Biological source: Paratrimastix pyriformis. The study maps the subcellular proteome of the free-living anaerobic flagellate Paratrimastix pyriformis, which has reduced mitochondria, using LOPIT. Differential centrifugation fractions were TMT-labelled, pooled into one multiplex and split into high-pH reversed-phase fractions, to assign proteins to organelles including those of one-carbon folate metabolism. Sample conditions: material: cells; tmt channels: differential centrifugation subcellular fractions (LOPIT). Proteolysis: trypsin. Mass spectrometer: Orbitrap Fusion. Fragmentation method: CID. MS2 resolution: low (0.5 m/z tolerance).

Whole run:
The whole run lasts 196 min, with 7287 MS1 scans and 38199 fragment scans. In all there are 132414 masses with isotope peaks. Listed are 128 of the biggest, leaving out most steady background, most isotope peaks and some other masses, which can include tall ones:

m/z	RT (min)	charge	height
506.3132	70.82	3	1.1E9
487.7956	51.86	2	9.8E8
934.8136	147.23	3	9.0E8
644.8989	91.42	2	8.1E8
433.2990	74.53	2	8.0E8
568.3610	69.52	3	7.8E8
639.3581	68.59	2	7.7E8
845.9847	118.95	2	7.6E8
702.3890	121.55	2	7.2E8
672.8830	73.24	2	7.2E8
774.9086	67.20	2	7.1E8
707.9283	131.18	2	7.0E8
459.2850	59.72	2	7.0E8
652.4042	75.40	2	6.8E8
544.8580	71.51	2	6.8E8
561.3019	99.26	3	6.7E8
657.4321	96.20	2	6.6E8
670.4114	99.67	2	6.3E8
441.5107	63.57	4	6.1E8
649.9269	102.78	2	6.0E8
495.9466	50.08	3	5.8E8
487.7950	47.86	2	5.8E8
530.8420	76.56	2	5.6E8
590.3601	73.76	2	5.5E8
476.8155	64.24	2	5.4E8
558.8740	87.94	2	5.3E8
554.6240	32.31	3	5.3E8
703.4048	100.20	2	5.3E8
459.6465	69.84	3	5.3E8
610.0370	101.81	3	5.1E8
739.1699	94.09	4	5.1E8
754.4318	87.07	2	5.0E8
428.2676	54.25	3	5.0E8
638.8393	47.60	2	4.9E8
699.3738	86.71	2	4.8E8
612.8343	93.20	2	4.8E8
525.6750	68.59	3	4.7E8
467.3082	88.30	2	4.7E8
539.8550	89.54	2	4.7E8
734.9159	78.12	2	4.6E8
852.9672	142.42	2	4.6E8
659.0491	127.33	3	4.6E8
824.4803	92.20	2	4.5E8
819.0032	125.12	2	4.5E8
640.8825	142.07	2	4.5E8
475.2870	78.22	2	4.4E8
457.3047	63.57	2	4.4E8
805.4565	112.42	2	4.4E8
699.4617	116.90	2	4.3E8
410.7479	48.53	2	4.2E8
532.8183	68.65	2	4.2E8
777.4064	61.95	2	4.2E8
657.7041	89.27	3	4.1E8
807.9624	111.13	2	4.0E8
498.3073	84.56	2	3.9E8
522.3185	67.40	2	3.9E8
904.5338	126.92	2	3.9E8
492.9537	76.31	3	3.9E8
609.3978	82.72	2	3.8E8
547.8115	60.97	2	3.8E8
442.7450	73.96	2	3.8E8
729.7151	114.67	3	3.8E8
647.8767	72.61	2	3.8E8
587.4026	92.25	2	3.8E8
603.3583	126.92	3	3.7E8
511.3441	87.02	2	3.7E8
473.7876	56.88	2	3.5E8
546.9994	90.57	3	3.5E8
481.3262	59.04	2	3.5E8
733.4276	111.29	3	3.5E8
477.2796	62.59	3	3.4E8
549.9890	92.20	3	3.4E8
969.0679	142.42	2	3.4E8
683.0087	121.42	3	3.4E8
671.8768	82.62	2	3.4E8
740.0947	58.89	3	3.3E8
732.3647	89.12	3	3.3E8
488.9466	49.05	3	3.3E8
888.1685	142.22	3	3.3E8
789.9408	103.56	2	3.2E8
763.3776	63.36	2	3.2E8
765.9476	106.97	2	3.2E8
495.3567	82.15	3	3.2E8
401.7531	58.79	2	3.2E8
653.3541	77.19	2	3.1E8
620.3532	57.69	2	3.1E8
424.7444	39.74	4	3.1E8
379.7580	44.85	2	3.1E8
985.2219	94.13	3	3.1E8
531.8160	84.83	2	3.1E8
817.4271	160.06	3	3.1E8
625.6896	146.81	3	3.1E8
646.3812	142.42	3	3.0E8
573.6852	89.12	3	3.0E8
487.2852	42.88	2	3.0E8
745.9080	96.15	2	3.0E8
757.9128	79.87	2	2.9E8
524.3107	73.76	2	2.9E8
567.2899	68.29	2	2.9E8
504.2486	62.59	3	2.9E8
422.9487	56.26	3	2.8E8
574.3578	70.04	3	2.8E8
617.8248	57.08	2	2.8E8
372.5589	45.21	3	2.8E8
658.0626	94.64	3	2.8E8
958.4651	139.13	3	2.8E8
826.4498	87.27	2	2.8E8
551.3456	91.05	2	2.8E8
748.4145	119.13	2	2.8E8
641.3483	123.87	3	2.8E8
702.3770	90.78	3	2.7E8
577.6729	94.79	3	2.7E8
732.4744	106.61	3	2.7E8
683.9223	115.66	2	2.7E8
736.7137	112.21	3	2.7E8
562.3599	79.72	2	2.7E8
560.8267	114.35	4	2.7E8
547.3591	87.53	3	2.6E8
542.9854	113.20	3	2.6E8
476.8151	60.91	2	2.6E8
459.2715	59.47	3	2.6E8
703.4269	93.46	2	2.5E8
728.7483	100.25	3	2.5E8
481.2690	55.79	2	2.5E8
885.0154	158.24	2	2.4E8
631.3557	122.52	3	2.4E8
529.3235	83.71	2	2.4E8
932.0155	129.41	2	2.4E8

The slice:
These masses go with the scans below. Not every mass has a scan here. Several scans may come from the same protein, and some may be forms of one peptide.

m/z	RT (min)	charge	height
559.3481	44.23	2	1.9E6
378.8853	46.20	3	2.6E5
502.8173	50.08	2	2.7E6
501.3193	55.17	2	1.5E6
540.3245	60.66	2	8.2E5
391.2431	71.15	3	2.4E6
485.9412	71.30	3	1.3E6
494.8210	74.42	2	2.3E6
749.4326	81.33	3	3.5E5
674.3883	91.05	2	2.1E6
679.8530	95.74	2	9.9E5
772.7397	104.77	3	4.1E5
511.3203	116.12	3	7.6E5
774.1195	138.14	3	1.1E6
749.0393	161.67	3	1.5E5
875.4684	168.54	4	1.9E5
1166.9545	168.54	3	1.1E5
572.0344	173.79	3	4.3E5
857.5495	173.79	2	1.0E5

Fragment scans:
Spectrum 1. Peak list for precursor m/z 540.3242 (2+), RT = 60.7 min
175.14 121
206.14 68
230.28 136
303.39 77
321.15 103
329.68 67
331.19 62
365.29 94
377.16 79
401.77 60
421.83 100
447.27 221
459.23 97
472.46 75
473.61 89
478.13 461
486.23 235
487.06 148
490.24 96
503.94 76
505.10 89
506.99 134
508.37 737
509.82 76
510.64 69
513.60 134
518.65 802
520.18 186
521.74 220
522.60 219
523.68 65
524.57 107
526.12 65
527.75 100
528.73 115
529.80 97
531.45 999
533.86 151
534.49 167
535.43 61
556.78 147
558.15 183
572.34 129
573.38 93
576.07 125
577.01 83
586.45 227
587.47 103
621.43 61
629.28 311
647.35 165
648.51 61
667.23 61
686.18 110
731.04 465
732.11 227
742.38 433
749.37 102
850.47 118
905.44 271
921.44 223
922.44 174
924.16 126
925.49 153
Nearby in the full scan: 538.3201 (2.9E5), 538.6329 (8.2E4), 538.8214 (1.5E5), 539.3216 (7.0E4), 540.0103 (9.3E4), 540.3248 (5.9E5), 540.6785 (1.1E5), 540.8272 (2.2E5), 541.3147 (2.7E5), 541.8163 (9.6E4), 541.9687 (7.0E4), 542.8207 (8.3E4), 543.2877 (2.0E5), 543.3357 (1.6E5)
Peptide: (+229.16)-TQVALYR
Match confidence: 99%
Interpreted peaks:
175.14 → y1
331.19 → b1
459.23 → b2
531.45 → parent-18^2
558.15 → b3
621.43 → y5
629.28 → b4
742.38 → b5
749.37 → y6
905.44 → b6

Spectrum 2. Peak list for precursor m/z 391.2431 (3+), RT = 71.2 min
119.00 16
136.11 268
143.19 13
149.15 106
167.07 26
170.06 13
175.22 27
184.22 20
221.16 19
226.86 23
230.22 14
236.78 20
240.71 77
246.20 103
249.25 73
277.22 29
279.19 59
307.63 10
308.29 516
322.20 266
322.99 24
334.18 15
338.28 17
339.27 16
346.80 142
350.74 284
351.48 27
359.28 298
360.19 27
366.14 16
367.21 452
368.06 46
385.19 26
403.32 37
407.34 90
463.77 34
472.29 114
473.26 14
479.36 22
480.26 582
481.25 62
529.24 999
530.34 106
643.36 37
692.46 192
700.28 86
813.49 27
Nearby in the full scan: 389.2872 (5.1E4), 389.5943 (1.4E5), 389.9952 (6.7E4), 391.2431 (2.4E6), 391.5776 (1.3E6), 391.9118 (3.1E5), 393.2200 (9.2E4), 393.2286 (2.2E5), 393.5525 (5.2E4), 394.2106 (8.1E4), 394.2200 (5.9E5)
Peptide: (+229.16)-HLYGLLAR
Match confidence: 99%
Interpreted peaks:
136.11 → imm(Y)
175.22 → y1
240.71 → b2^2
246.20 → y2
322.20 → b3^2
346.80 → y6^2
350.74 → b4^2
359.28 → y3
360.19 → y3 13C
367.21 → b1
368.06 → b1 13C
403.32 → y7^2
407.34 → b5^2
463.77 → b6^2
472.29 → y4
473.26 → y4 13C
480.26 → b2
481.25 → b2 13C
529.24 → y5
530.34 → y5 13C
643.36 → b3
692.46 → y6
700.28 → b4
813.49 → b5

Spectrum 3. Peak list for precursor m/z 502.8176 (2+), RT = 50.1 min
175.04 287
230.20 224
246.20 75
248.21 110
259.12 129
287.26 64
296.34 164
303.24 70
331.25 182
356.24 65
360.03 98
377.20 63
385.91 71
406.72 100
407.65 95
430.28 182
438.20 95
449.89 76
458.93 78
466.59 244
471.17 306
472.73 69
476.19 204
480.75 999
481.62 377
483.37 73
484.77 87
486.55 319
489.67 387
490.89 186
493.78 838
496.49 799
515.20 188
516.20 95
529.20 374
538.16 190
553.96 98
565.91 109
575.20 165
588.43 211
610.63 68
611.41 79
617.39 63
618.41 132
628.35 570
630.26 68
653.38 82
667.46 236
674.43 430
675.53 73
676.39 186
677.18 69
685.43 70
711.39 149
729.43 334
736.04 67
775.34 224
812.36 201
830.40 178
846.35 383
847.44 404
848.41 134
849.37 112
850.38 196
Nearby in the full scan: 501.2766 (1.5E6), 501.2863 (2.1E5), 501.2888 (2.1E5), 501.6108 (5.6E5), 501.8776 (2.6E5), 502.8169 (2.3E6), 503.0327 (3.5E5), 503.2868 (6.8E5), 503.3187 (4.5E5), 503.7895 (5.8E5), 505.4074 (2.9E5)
Peptide: (+229.16)-TVVVTTR
Match confidence: 90%
Interpreted peaks:
175.04 → y1
259.12 → y2-17
303.24 → a1
331.25 → b1
377.20 → y3
430.28 → b2
476.19 → y4
493.78 → parent-18^2
529.20 → b3
575.20 → y5
628.35 → b4
674.43 → y6
675.53 → y6 13C
711.39 → b5-18
729.43 → b5
812.36 → b6-18
830.40 → b6

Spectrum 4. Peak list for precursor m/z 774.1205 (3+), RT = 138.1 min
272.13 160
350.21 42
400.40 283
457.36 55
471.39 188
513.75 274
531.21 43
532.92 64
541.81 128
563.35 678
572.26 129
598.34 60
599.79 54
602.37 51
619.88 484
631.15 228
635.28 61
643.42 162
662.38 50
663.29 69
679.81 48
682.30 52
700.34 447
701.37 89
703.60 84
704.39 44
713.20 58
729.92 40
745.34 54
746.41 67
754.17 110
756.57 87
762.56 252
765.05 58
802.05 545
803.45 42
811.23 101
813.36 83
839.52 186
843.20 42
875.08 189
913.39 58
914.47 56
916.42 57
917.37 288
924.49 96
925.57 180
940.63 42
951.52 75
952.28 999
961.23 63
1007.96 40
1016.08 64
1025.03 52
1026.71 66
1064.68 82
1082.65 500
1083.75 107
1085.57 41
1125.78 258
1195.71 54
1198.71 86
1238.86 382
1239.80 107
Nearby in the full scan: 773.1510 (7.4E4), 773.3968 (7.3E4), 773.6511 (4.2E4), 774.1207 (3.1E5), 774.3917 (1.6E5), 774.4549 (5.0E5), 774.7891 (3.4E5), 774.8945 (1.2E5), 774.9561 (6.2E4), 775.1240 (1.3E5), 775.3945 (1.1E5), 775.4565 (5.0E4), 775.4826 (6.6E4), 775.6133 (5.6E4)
Peptide: (+229.16)-TVESGPLLVLPATLGATAQPR
Match confidence: 99%
Interpreted peaks:
272.13 → y2
400.40 → y3
471.39 → y4
541.81 → y11^2
563.35 → b9^2
572.26 → y5
598.34 → y12^2
619.88 → b10^2
643.42 → y6
700.34 → y7
701.37 → y7 13C
703.60 → b5
802.05 → b14-18^2
811.23 → b14^2
813.36 → y8
839.52 → b15^2
875.08 → b16^2
913.39 → b7
925.57 → b17^2
952.28 → b18-18^2
961.23 → b18^2
1026.71 → b8
1064.68 → b20-18^2 or y11-18
1082.65 → y11
1083.75 → y11 13C
1125.78 → b9
1195.71 → y12
1238.86 → b10
1239.80 → b10 13C

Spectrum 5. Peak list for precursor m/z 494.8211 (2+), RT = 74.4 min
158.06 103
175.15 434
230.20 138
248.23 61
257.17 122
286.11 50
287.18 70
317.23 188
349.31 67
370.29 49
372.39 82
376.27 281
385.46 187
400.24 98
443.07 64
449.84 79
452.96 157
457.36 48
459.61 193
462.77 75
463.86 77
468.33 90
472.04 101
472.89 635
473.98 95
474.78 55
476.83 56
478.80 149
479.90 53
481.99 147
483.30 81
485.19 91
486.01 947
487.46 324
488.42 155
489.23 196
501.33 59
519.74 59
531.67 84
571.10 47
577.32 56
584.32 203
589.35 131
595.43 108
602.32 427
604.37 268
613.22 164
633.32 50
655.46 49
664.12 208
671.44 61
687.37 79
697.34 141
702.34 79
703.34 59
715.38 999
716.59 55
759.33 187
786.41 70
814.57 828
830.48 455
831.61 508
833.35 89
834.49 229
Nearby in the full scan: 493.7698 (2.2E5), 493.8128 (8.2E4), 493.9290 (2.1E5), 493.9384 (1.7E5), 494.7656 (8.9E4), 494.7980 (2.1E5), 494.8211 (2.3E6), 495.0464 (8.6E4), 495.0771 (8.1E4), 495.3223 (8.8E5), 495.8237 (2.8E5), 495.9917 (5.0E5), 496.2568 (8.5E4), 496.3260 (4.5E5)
Peptide: (+229.16)-GLTTLVR
Match confidence: 99%
Interpreted peaks:
158.06 → y1-17
175.15 → y1
257.17 → y2-17
287.18 → b1
370.29 → y3-17
372.39 → a2
400.24 → b2
483.30 → b3-18
486.01 → parent-18^2
501.33 → b3
584.32 → b4-18
589.35 → y5
602.32 → b4
697.34 → b5-18
702.34 → y6
715.38 → b5
814.57 → b6

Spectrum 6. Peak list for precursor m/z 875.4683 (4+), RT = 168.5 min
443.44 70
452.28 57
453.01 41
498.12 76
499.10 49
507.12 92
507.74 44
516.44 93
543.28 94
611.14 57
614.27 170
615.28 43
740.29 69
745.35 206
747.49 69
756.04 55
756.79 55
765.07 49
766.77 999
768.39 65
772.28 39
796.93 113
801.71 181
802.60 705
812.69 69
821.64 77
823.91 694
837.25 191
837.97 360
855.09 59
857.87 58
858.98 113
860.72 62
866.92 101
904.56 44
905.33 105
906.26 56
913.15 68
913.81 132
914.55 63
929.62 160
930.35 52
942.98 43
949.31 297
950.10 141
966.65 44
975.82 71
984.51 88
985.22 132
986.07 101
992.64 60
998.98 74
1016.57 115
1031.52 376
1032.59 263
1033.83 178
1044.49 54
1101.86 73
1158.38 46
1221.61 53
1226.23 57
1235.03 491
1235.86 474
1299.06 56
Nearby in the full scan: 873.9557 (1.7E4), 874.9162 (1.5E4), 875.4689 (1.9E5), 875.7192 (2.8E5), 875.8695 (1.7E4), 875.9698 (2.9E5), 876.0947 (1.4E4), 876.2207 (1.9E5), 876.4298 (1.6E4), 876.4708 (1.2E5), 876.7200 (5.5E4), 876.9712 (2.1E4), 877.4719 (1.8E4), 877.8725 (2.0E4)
Peptide: (+229.16)-LTVAMGTQPGLDDLLAAAPVDPAHAVAALEDAR
Match confidence: 90%
Interpreted peaks:
516.44 → b8^2
543.28 → b3
614.27 → b4
615.28 → b4 13C
745.35 → y7 or b5
801.71 → y16^2
837.25 → y17^2
913.81 → b16^2
929.62 → y19^2
949.31 → b17^2
984.51 → b18^2
1031.52 → b8
1032.59 → b8 13C
1235.03 → y25^2

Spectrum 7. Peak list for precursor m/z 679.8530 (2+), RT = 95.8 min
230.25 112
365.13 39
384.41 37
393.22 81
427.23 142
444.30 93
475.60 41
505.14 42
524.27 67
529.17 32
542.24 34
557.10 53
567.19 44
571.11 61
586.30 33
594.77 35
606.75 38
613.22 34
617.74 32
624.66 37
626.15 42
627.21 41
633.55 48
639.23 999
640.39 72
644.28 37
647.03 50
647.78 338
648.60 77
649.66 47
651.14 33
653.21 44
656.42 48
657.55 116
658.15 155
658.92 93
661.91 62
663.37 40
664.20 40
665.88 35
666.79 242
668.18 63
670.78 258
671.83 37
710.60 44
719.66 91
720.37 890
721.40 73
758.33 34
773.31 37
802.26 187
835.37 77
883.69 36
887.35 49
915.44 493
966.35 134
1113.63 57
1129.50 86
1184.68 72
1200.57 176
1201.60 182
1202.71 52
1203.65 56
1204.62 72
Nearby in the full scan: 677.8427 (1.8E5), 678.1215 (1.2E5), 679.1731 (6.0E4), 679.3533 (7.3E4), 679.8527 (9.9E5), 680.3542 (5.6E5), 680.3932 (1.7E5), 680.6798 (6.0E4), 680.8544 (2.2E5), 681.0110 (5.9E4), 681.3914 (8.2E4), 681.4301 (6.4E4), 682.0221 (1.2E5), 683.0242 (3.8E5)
Peptide: (+229.16)-YMDYLPTAR
Match confidence: 99%
Interpreted peaks:
365.13 → a1
393.22 → b1
427.23 → y4-17
444.30 → y4
524.27 → b2
639.23 → b3
640.39 → b3 13C
670.78 → parent-18^2
720.37 → y6
721.40 → y6 13C
802.26 → b4
835.37 → y7
915.44 → b5
966.35 → y8
1113.63 → b7
1184.68 → b8

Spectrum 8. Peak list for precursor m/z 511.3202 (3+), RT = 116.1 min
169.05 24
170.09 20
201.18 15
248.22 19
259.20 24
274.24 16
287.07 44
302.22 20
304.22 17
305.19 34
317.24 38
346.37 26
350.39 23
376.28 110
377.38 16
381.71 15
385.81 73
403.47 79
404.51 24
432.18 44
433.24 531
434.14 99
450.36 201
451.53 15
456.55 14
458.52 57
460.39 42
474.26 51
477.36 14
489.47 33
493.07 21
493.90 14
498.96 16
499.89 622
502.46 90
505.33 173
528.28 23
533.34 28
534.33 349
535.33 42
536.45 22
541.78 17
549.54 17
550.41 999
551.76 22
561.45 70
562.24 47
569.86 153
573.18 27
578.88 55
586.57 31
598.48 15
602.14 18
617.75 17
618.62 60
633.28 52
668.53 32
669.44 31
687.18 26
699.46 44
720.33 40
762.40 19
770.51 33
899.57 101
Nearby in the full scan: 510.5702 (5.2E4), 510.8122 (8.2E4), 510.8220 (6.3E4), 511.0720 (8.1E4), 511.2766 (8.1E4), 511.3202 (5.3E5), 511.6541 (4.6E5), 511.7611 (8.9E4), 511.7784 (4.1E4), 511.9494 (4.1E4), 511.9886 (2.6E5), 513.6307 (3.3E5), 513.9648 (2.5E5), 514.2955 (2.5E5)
Peptide: (+229.16)-ALTAAELVTGK(+229.16)
Match confidence: 45%
Competing matches: (+229.16)-ALTAALEVTGK(+229.16), probability 5%
The order of two neighbouring residues is in doubt.
Interpreted peaks (best match):
317.24 → y4^2
376.28 → y1
377.38 → y1 13C
433.24 → y2
434.14 → y2 13C
450.36 → b7^2
499.89 → b8^2
505.33 → parent-18^3
534.33 → y3
535.33 → y3 13C
550.41 → b9^2
569.86 → b10-18^2
578.88 → b10^2
899.57 → b7

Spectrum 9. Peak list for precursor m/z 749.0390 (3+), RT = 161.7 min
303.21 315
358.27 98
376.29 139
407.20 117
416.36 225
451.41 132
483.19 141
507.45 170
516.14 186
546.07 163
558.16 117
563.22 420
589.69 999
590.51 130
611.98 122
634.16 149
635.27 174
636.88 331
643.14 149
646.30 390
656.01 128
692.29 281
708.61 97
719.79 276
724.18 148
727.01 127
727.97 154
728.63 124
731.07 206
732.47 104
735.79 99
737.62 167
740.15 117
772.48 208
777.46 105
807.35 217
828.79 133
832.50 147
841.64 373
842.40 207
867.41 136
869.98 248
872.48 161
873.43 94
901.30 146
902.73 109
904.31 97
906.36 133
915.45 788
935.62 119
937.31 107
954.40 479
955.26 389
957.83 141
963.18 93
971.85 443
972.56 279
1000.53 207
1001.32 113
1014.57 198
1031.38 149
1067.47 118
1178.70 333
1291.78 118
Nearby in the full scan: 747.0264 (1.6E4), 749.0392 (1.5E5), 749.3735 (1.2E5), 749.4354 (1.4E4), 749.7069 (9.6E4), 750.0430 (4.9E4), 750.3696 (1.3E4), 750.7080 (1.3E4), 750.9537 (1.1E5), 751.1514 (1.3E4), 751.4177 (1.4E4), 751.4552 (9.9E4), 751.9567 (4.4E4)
Peptide: (+229.16)-QSLGESAEM(+15.99)IFDEFLQR
Match confidence: 99%
Interpreted peaks:
303.21 → y2
358.27 → b1
416.36 → y3
507.45 → b8-18^2
516.14 → b8^2
558.16 → b3
563.22 → y4
589.69 → b9^2
646.30 → b10^2
692.29 → y5
719.79 → b11^2
777.46 → b12^2
807.35 → y6
841.64 → b13^2
901.30 → y15^2
915.45 → b14^2
937.31 → y7-17
954.40 → y7
971.85 → b15^2
1031.38 → b8
1067.47 → y8
1178.70 → b9
1291.78 → b10

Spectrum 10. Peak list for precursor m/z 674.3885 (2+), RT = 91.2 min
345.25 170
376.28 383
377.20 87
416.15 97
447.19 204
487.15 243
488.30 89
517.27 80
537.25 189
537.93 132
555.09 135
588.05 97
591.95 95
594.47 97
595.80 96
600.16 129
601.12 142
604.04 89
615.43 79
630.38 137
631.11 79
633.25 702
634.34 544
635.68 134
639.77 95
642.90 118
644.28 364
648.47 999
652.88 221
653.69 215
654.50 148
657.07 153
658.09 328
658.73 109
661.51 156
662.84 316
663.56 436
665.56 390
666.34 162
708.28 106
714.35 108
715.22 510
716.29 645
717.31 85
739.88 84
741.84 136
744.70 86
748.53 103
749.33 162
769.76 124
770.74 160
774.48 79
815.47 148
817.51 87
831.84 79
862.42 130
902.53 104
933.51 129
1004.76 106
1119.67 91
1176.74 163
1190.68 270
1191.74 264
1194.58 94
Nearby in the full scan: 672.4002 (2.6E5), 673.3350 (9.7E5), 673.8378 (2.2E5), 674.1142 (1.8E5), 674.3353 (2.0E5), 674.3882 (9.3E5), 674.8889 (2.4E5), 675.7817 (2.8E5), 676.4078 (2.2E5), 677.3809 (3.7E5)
Peptide: (+229.16)-DAAIDWAK(+229.16)
Match confidence: 99%
Interpreted peaks:
345.25 → b1
376.28 → y1
377.20 → y1 13C
416.15 → b2
447.19 → y2
487.15 → b3
488.30 → b3 13C
600.16 → b4
615.43 → y3-18
633.25 → y3
665.56 → parent-18^2
715.22 → b5

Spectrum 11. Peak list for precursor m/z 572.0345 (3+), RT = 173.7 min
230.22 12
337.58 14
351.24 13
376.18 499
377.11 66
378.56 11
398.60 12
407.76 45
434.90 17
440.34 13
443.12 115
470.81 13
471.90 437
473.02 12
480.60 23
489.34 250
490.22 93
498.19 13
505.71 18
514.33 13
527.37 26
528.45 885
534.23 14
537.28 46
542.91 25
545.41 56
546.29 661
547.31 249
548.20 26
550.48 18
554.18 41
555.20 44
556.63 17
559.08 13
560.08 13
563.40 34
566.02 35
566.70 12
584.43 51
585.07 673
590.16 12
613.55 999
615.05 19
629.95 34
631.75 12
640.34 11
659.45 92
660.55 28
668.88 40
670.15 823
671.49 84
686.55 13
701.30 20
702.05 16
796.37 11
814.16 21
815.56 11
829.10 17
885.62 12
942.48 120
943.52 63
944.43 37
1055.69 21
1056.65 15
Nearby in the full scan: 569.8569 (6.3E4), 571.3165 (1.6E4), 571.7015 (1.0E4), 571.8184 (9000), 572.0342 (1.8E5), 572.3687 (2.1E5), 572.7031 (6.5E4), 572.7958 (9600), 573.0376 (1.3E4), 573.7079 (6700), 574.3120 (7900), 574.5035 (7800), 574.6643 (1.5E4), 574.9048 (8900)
Peptide: (+229.16)-SLEAALAGLLGLK(+229.16)
Match confidence: 99%
Interpreted peaks:
376.18 → y1
377.11 → y1 13C
407.76 → b6^2
443.12 → b7^2
471.90 → b8^2
489.34 → y2
490.22 → y2 13C
528.45 → b9^2
542.91 → y9^2
546.29 → y3
547.31 → y3 13C
566.02 → parent-18^3
585.07 → b10^2
613.55 → b11^2
659.45 → y4
660.55 → y4 13C
670.15 → b12^2
942.48 → b8
943.52 → b8 13C
1055.69 → b9
1056.65 → b9 13C

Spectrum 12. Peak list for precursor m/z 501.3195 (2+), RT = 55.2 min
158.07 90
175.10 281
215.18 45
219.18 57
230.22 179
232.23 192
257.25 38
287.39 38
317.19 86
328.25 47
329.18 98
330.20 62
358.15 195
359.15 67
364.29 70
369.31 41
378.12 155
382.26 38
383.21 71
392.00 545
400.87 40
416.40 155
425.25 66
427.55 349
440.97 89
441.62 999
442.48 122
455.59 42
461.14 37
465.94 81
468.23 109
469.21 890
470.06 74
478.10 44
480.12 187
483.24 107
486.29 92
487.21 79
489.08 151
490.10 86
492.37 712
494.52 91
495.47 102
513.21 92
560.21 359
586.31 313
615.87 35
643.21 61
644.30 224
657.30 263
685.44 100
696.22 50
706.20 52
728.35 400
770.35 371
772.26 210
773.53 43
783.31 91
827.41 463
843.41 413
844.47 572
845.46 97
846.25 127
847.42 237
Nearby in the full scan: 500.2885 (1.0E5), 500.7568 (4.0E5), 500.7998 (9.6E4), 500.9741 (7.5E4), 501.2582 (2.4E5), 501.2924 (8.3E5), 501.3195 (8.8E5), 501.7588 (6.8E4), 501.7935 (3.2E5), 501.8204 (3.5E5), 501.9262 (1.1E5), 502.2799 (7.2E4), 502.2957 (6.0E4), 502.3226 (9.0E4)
Peptide: (+229.16)-SVAVAAVR
Match confidence: 90%
Interpreted peaks:
158.07 → y1-17
175.10 → y1
317.19 → b1
469.21 → b3-18
470.06 → b3-18 13C
487.21 → b3
492.37 → parent-18^2
586.31 → y6
657.30 → b5
685.44 → y7
728.35 → b6
827.41 → b7

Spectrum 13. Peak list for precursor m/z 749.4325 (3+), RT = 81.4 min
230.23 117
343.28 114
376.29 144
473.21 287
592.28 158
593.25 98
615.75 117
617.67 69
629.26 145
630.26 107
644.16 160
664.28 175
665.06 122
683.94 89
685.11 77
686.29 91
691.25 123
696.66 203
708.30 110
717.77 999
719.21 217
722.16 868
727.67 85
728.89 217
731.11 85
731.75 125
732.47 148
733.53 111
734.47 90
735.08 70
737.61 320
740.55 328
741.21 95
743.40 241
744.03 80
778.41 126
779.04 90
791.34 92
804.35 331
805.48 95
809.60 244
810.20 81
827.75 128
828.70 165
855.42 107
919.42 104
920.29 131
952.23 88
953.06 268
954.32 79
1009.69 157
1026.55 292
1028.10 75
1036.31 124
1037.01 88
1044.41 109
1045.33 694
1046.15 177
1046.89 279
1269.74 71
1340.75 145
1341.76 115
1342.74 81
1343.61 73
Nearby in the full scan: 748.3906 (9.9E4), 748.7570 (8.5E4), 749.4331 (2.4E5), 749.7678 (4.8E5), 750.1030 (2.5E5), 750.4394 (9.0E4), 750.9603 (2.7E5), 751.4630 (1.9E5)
Peptide: (+229.16)-IGTQPEK(+229.16)DDLVSEK(+229.16)
Match confidence: 99%
Interpreted peaks:
343.28 → b1
376.29 → y1
473.21 → a3
592.28 → y3
629.26 → b4
664.28 → b8^2
691.25 → y4
696.66 → y8^2
708.30 → b5-18
722.16 → b9^2
743.40 → parent-18^3
778.41 → b10^2
804.35 → y5
805.48 → y5 13C
809.60 → y10^2
827.75 → b11^2
855.42 → b6
919.42 → y6

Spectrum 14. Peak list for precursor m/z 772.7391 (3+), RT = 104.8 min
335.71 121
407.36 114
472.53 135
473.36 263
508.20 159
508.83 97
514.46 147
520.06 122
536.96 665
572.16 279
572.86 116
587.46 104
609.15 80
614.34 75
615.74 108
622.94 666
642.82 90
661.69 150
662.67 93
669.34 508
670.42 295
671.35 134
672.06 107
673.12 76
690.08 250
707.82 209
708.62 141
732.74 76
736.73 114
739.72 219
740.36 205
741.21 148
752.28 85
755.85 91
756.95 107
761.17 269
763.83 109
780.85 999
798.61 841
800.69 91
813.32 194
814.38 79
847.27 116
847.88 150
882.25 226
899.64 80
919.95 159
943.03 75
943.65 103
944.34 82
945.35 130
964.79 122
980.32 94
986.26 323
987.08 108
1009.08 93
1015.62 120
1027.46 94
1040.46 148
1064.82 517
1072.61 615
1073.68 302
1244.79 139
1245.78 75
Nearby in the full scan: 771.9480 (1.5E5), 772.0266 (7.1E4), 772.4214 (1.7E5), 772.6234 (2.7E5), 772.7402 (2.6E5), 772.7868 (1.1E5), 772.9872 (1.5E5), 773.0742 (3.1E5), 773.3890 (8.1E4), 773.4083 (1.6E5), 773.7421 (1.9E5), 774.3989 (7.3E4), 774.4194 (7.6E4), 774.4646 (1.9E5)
Peptide: (+229.16)-DLVGAAGMAGATPAQQQMLTR
Match confidence: 99%
Interpreted peaks:
536.96 → b10^2
587.46 → y10^2
622.94 → y11^2 or b12^2
752.28 → y14^2
780.85 → y15^2
813.32 → b7
814.38 → b7 13C
964.79 → b18^2
986.26 → y20^2
1015.62 → b9
1072.61 → y9 or b10
1244.79 → y11 or b12

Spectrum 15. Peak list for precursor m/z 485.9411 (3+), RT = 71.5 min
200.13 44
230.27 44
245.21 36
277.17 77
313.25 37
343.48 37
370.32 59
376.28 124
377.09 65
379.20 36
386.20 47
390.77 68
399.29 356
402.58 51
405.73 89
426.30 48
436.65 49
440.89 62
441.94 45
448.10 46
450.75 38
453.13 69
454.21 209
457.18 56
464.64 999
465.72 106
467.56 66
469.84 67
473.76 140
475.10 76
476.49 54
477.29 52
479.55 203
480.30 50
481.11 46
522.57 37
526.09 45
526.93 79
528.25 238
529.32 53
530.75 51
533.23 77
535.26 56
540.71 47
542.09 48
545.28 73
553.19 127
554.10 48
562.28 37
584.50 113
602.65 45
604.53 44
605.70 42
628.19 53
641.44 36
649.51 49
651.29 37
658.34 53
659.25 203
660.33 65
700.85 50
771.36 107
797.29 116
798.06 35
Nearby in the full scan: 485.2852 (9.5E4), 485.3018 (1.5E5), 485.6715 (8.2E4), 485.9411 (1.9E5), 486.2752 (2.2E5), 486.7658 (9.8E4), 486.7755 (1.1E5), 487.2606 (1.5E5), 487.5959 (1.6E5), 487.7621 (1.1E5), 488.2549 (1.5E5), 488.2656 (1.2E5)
Peptide: (+229.16)-QVAMPFHQIR
Match confidence: 80%
Interpreted peaks:
399.29 → y6^2
457.18 → b2
464.64 → y7^2
528.25 → b3
529.32 → b3 13C
553.19 → y4
554.10 → y4 13C
584.50 → b8^2
659.25 → b4
660.33 → b4 13C
797.29 → y6

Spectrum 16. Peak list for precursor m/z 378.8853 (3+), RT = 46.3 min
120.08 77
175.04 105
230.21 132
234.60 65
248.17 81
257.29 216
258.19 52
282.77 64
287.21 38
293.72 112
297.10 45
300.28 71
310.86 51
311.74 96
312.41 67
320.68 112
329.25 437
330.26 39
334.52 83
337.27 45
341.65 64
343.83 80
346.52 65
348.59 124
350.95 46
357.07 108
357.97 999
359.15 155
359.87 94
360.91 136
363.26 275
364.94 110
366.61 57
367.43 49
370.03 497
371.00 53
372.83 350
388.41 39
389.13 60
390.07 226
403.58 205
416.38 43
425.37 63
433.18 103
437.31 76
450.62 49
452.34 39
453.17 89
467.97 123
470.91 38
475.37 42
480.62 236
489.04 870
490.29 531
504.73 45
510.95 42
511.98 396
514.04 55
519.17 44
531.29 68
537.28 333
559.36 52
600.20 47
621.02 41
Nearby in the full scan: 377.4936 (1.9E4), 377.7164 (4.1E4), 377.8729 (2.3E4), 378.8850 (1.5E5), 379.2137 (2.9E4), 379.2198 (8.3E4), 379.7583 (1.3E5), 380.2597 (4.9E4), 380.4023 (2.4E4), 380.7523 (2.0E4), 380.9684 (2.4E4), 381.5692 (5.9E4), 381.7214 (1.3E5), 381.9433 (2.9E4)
Peptide: (+229.16)-C(+57.02)FIRPGR
Match confidence: 90%
Interpreted peaks:
120.08 → imm(F)
175.04 → y1
329.25 → y3
372.83 → parent-18^3
390.07 → b1
403.58 → b4^2
480.62 → b6^2
537.28 → b2

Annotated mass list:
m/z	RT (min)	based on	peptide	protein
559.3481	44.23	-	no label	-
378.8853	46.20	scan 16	(+229.16)-C(+57.02)FIRPGR	Uncharacterized protein (A0ABQ8US66)
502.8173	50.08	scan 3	(+229.16)-TVVVTTR	Uncharacterized protein (A0ABQ8US66)
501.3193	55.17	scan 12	(+229.16)-SVAVAAVR	Uncharacterized protein (A0ABQ8US66)
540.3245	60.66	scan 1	(+229.16)-TQVALYR	Uncharacterized protein (A0ABQ8US66)
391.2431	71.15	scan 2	(+229.16)-HLYGLLAR	DNA-directed RNA polymerase III subunit RPC3 (A0ABQ8URR7)
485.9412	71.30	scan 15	(+229.16)-QVAMPFHQIR (uncertain)	DNA-directed RNA polymerase III subunit RPC3 (A0ABQ8URR7), if the peptide is right
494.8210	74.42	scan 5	(+229.16)-GLTTLVR	Uncharacterized protein (A0ABQ8US66)
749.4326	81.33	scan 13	(+229.16)-IGTQPEK(+229.16)DDLVSEK(+229.16)	Uncharacterized protein (A0ABQ8US66)
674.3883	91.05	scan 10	(+229.16)-DAAIDWAK(+229.16)	Uncharacterized protein (A0ABQ8US66)
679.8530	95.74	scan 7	(+229.16)-YMDYLPTAR	Uncharacterized protein (A0ABQ8US66)
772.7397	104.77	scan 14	(+229.16)-DLVGAAGMAGATPAQQQMLTR	Uncharacterized protein (A0ABQ8US66)
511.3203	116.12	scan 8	(+229.16)-ALTAAELVTGK(+229.16) (only a guess)	Uncharacterized protein (A0ABQ8US66), if the peptide is right
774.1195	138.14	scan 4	(+229.16)-TVESGPLLVLPATLGATAQPR	Uncharacterized protein (A0ABQ8US66)
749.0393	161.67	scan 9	(+229.16)-QSLGESAEM(+15.99)IFDEFLQR	DNA-directed RNA polymerase III subunit RPC3 (A0ABQ8URR7)
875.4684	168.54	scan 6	(+229.16)-LTVAMGTQPGLDDLLAAAPVDPAHAVAALEDAR	Uncharacterized protein (A0ABQ8US66)
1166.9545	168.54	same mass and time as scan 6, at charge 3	(+229.16)-LTVAMGTQPGLDDLLAAAPVDPAHAVAALEDAR	Uncharacterized protein (A0ABQ8US66)
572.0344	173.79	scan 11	(+229.16)-SLEAALAGLLGLK(+229.16)	Uncharacterized protein (A0ABQ8US66)
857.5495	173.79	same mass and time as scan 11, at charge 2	(+229.16)-SLEAALAGLLGLK(+229.16)	Uncharacterized protein (A0ABQ8US66)

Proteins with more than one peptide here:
- Scans 1, 3, 4, 5, 6, 7, 10, 11, 12, 13, 14 and 16: 12 peptides of Uncharacterized protein (PAPYR_1802, A0ABQ8US66). These scans cover residues 4365-4372, 4578-4590, 4960-4980, 5570-5576, 6202-6208, 6681-6694, 7374-7382, 7919-7926, 8637-8669, 8702-8722, 8944-8950 and 9715-9721 of its 9875 residues. Scan 8 may belong here too.
- Scans 2 and 9: 2 peptides of DNA-directed RNA polymerase III subunit RPC3 (PAPYR_3445, A0ABQ8URR7). These scans cover residues 100-116 and 469-476 of its 565 residues. Scan 15 may belong here too.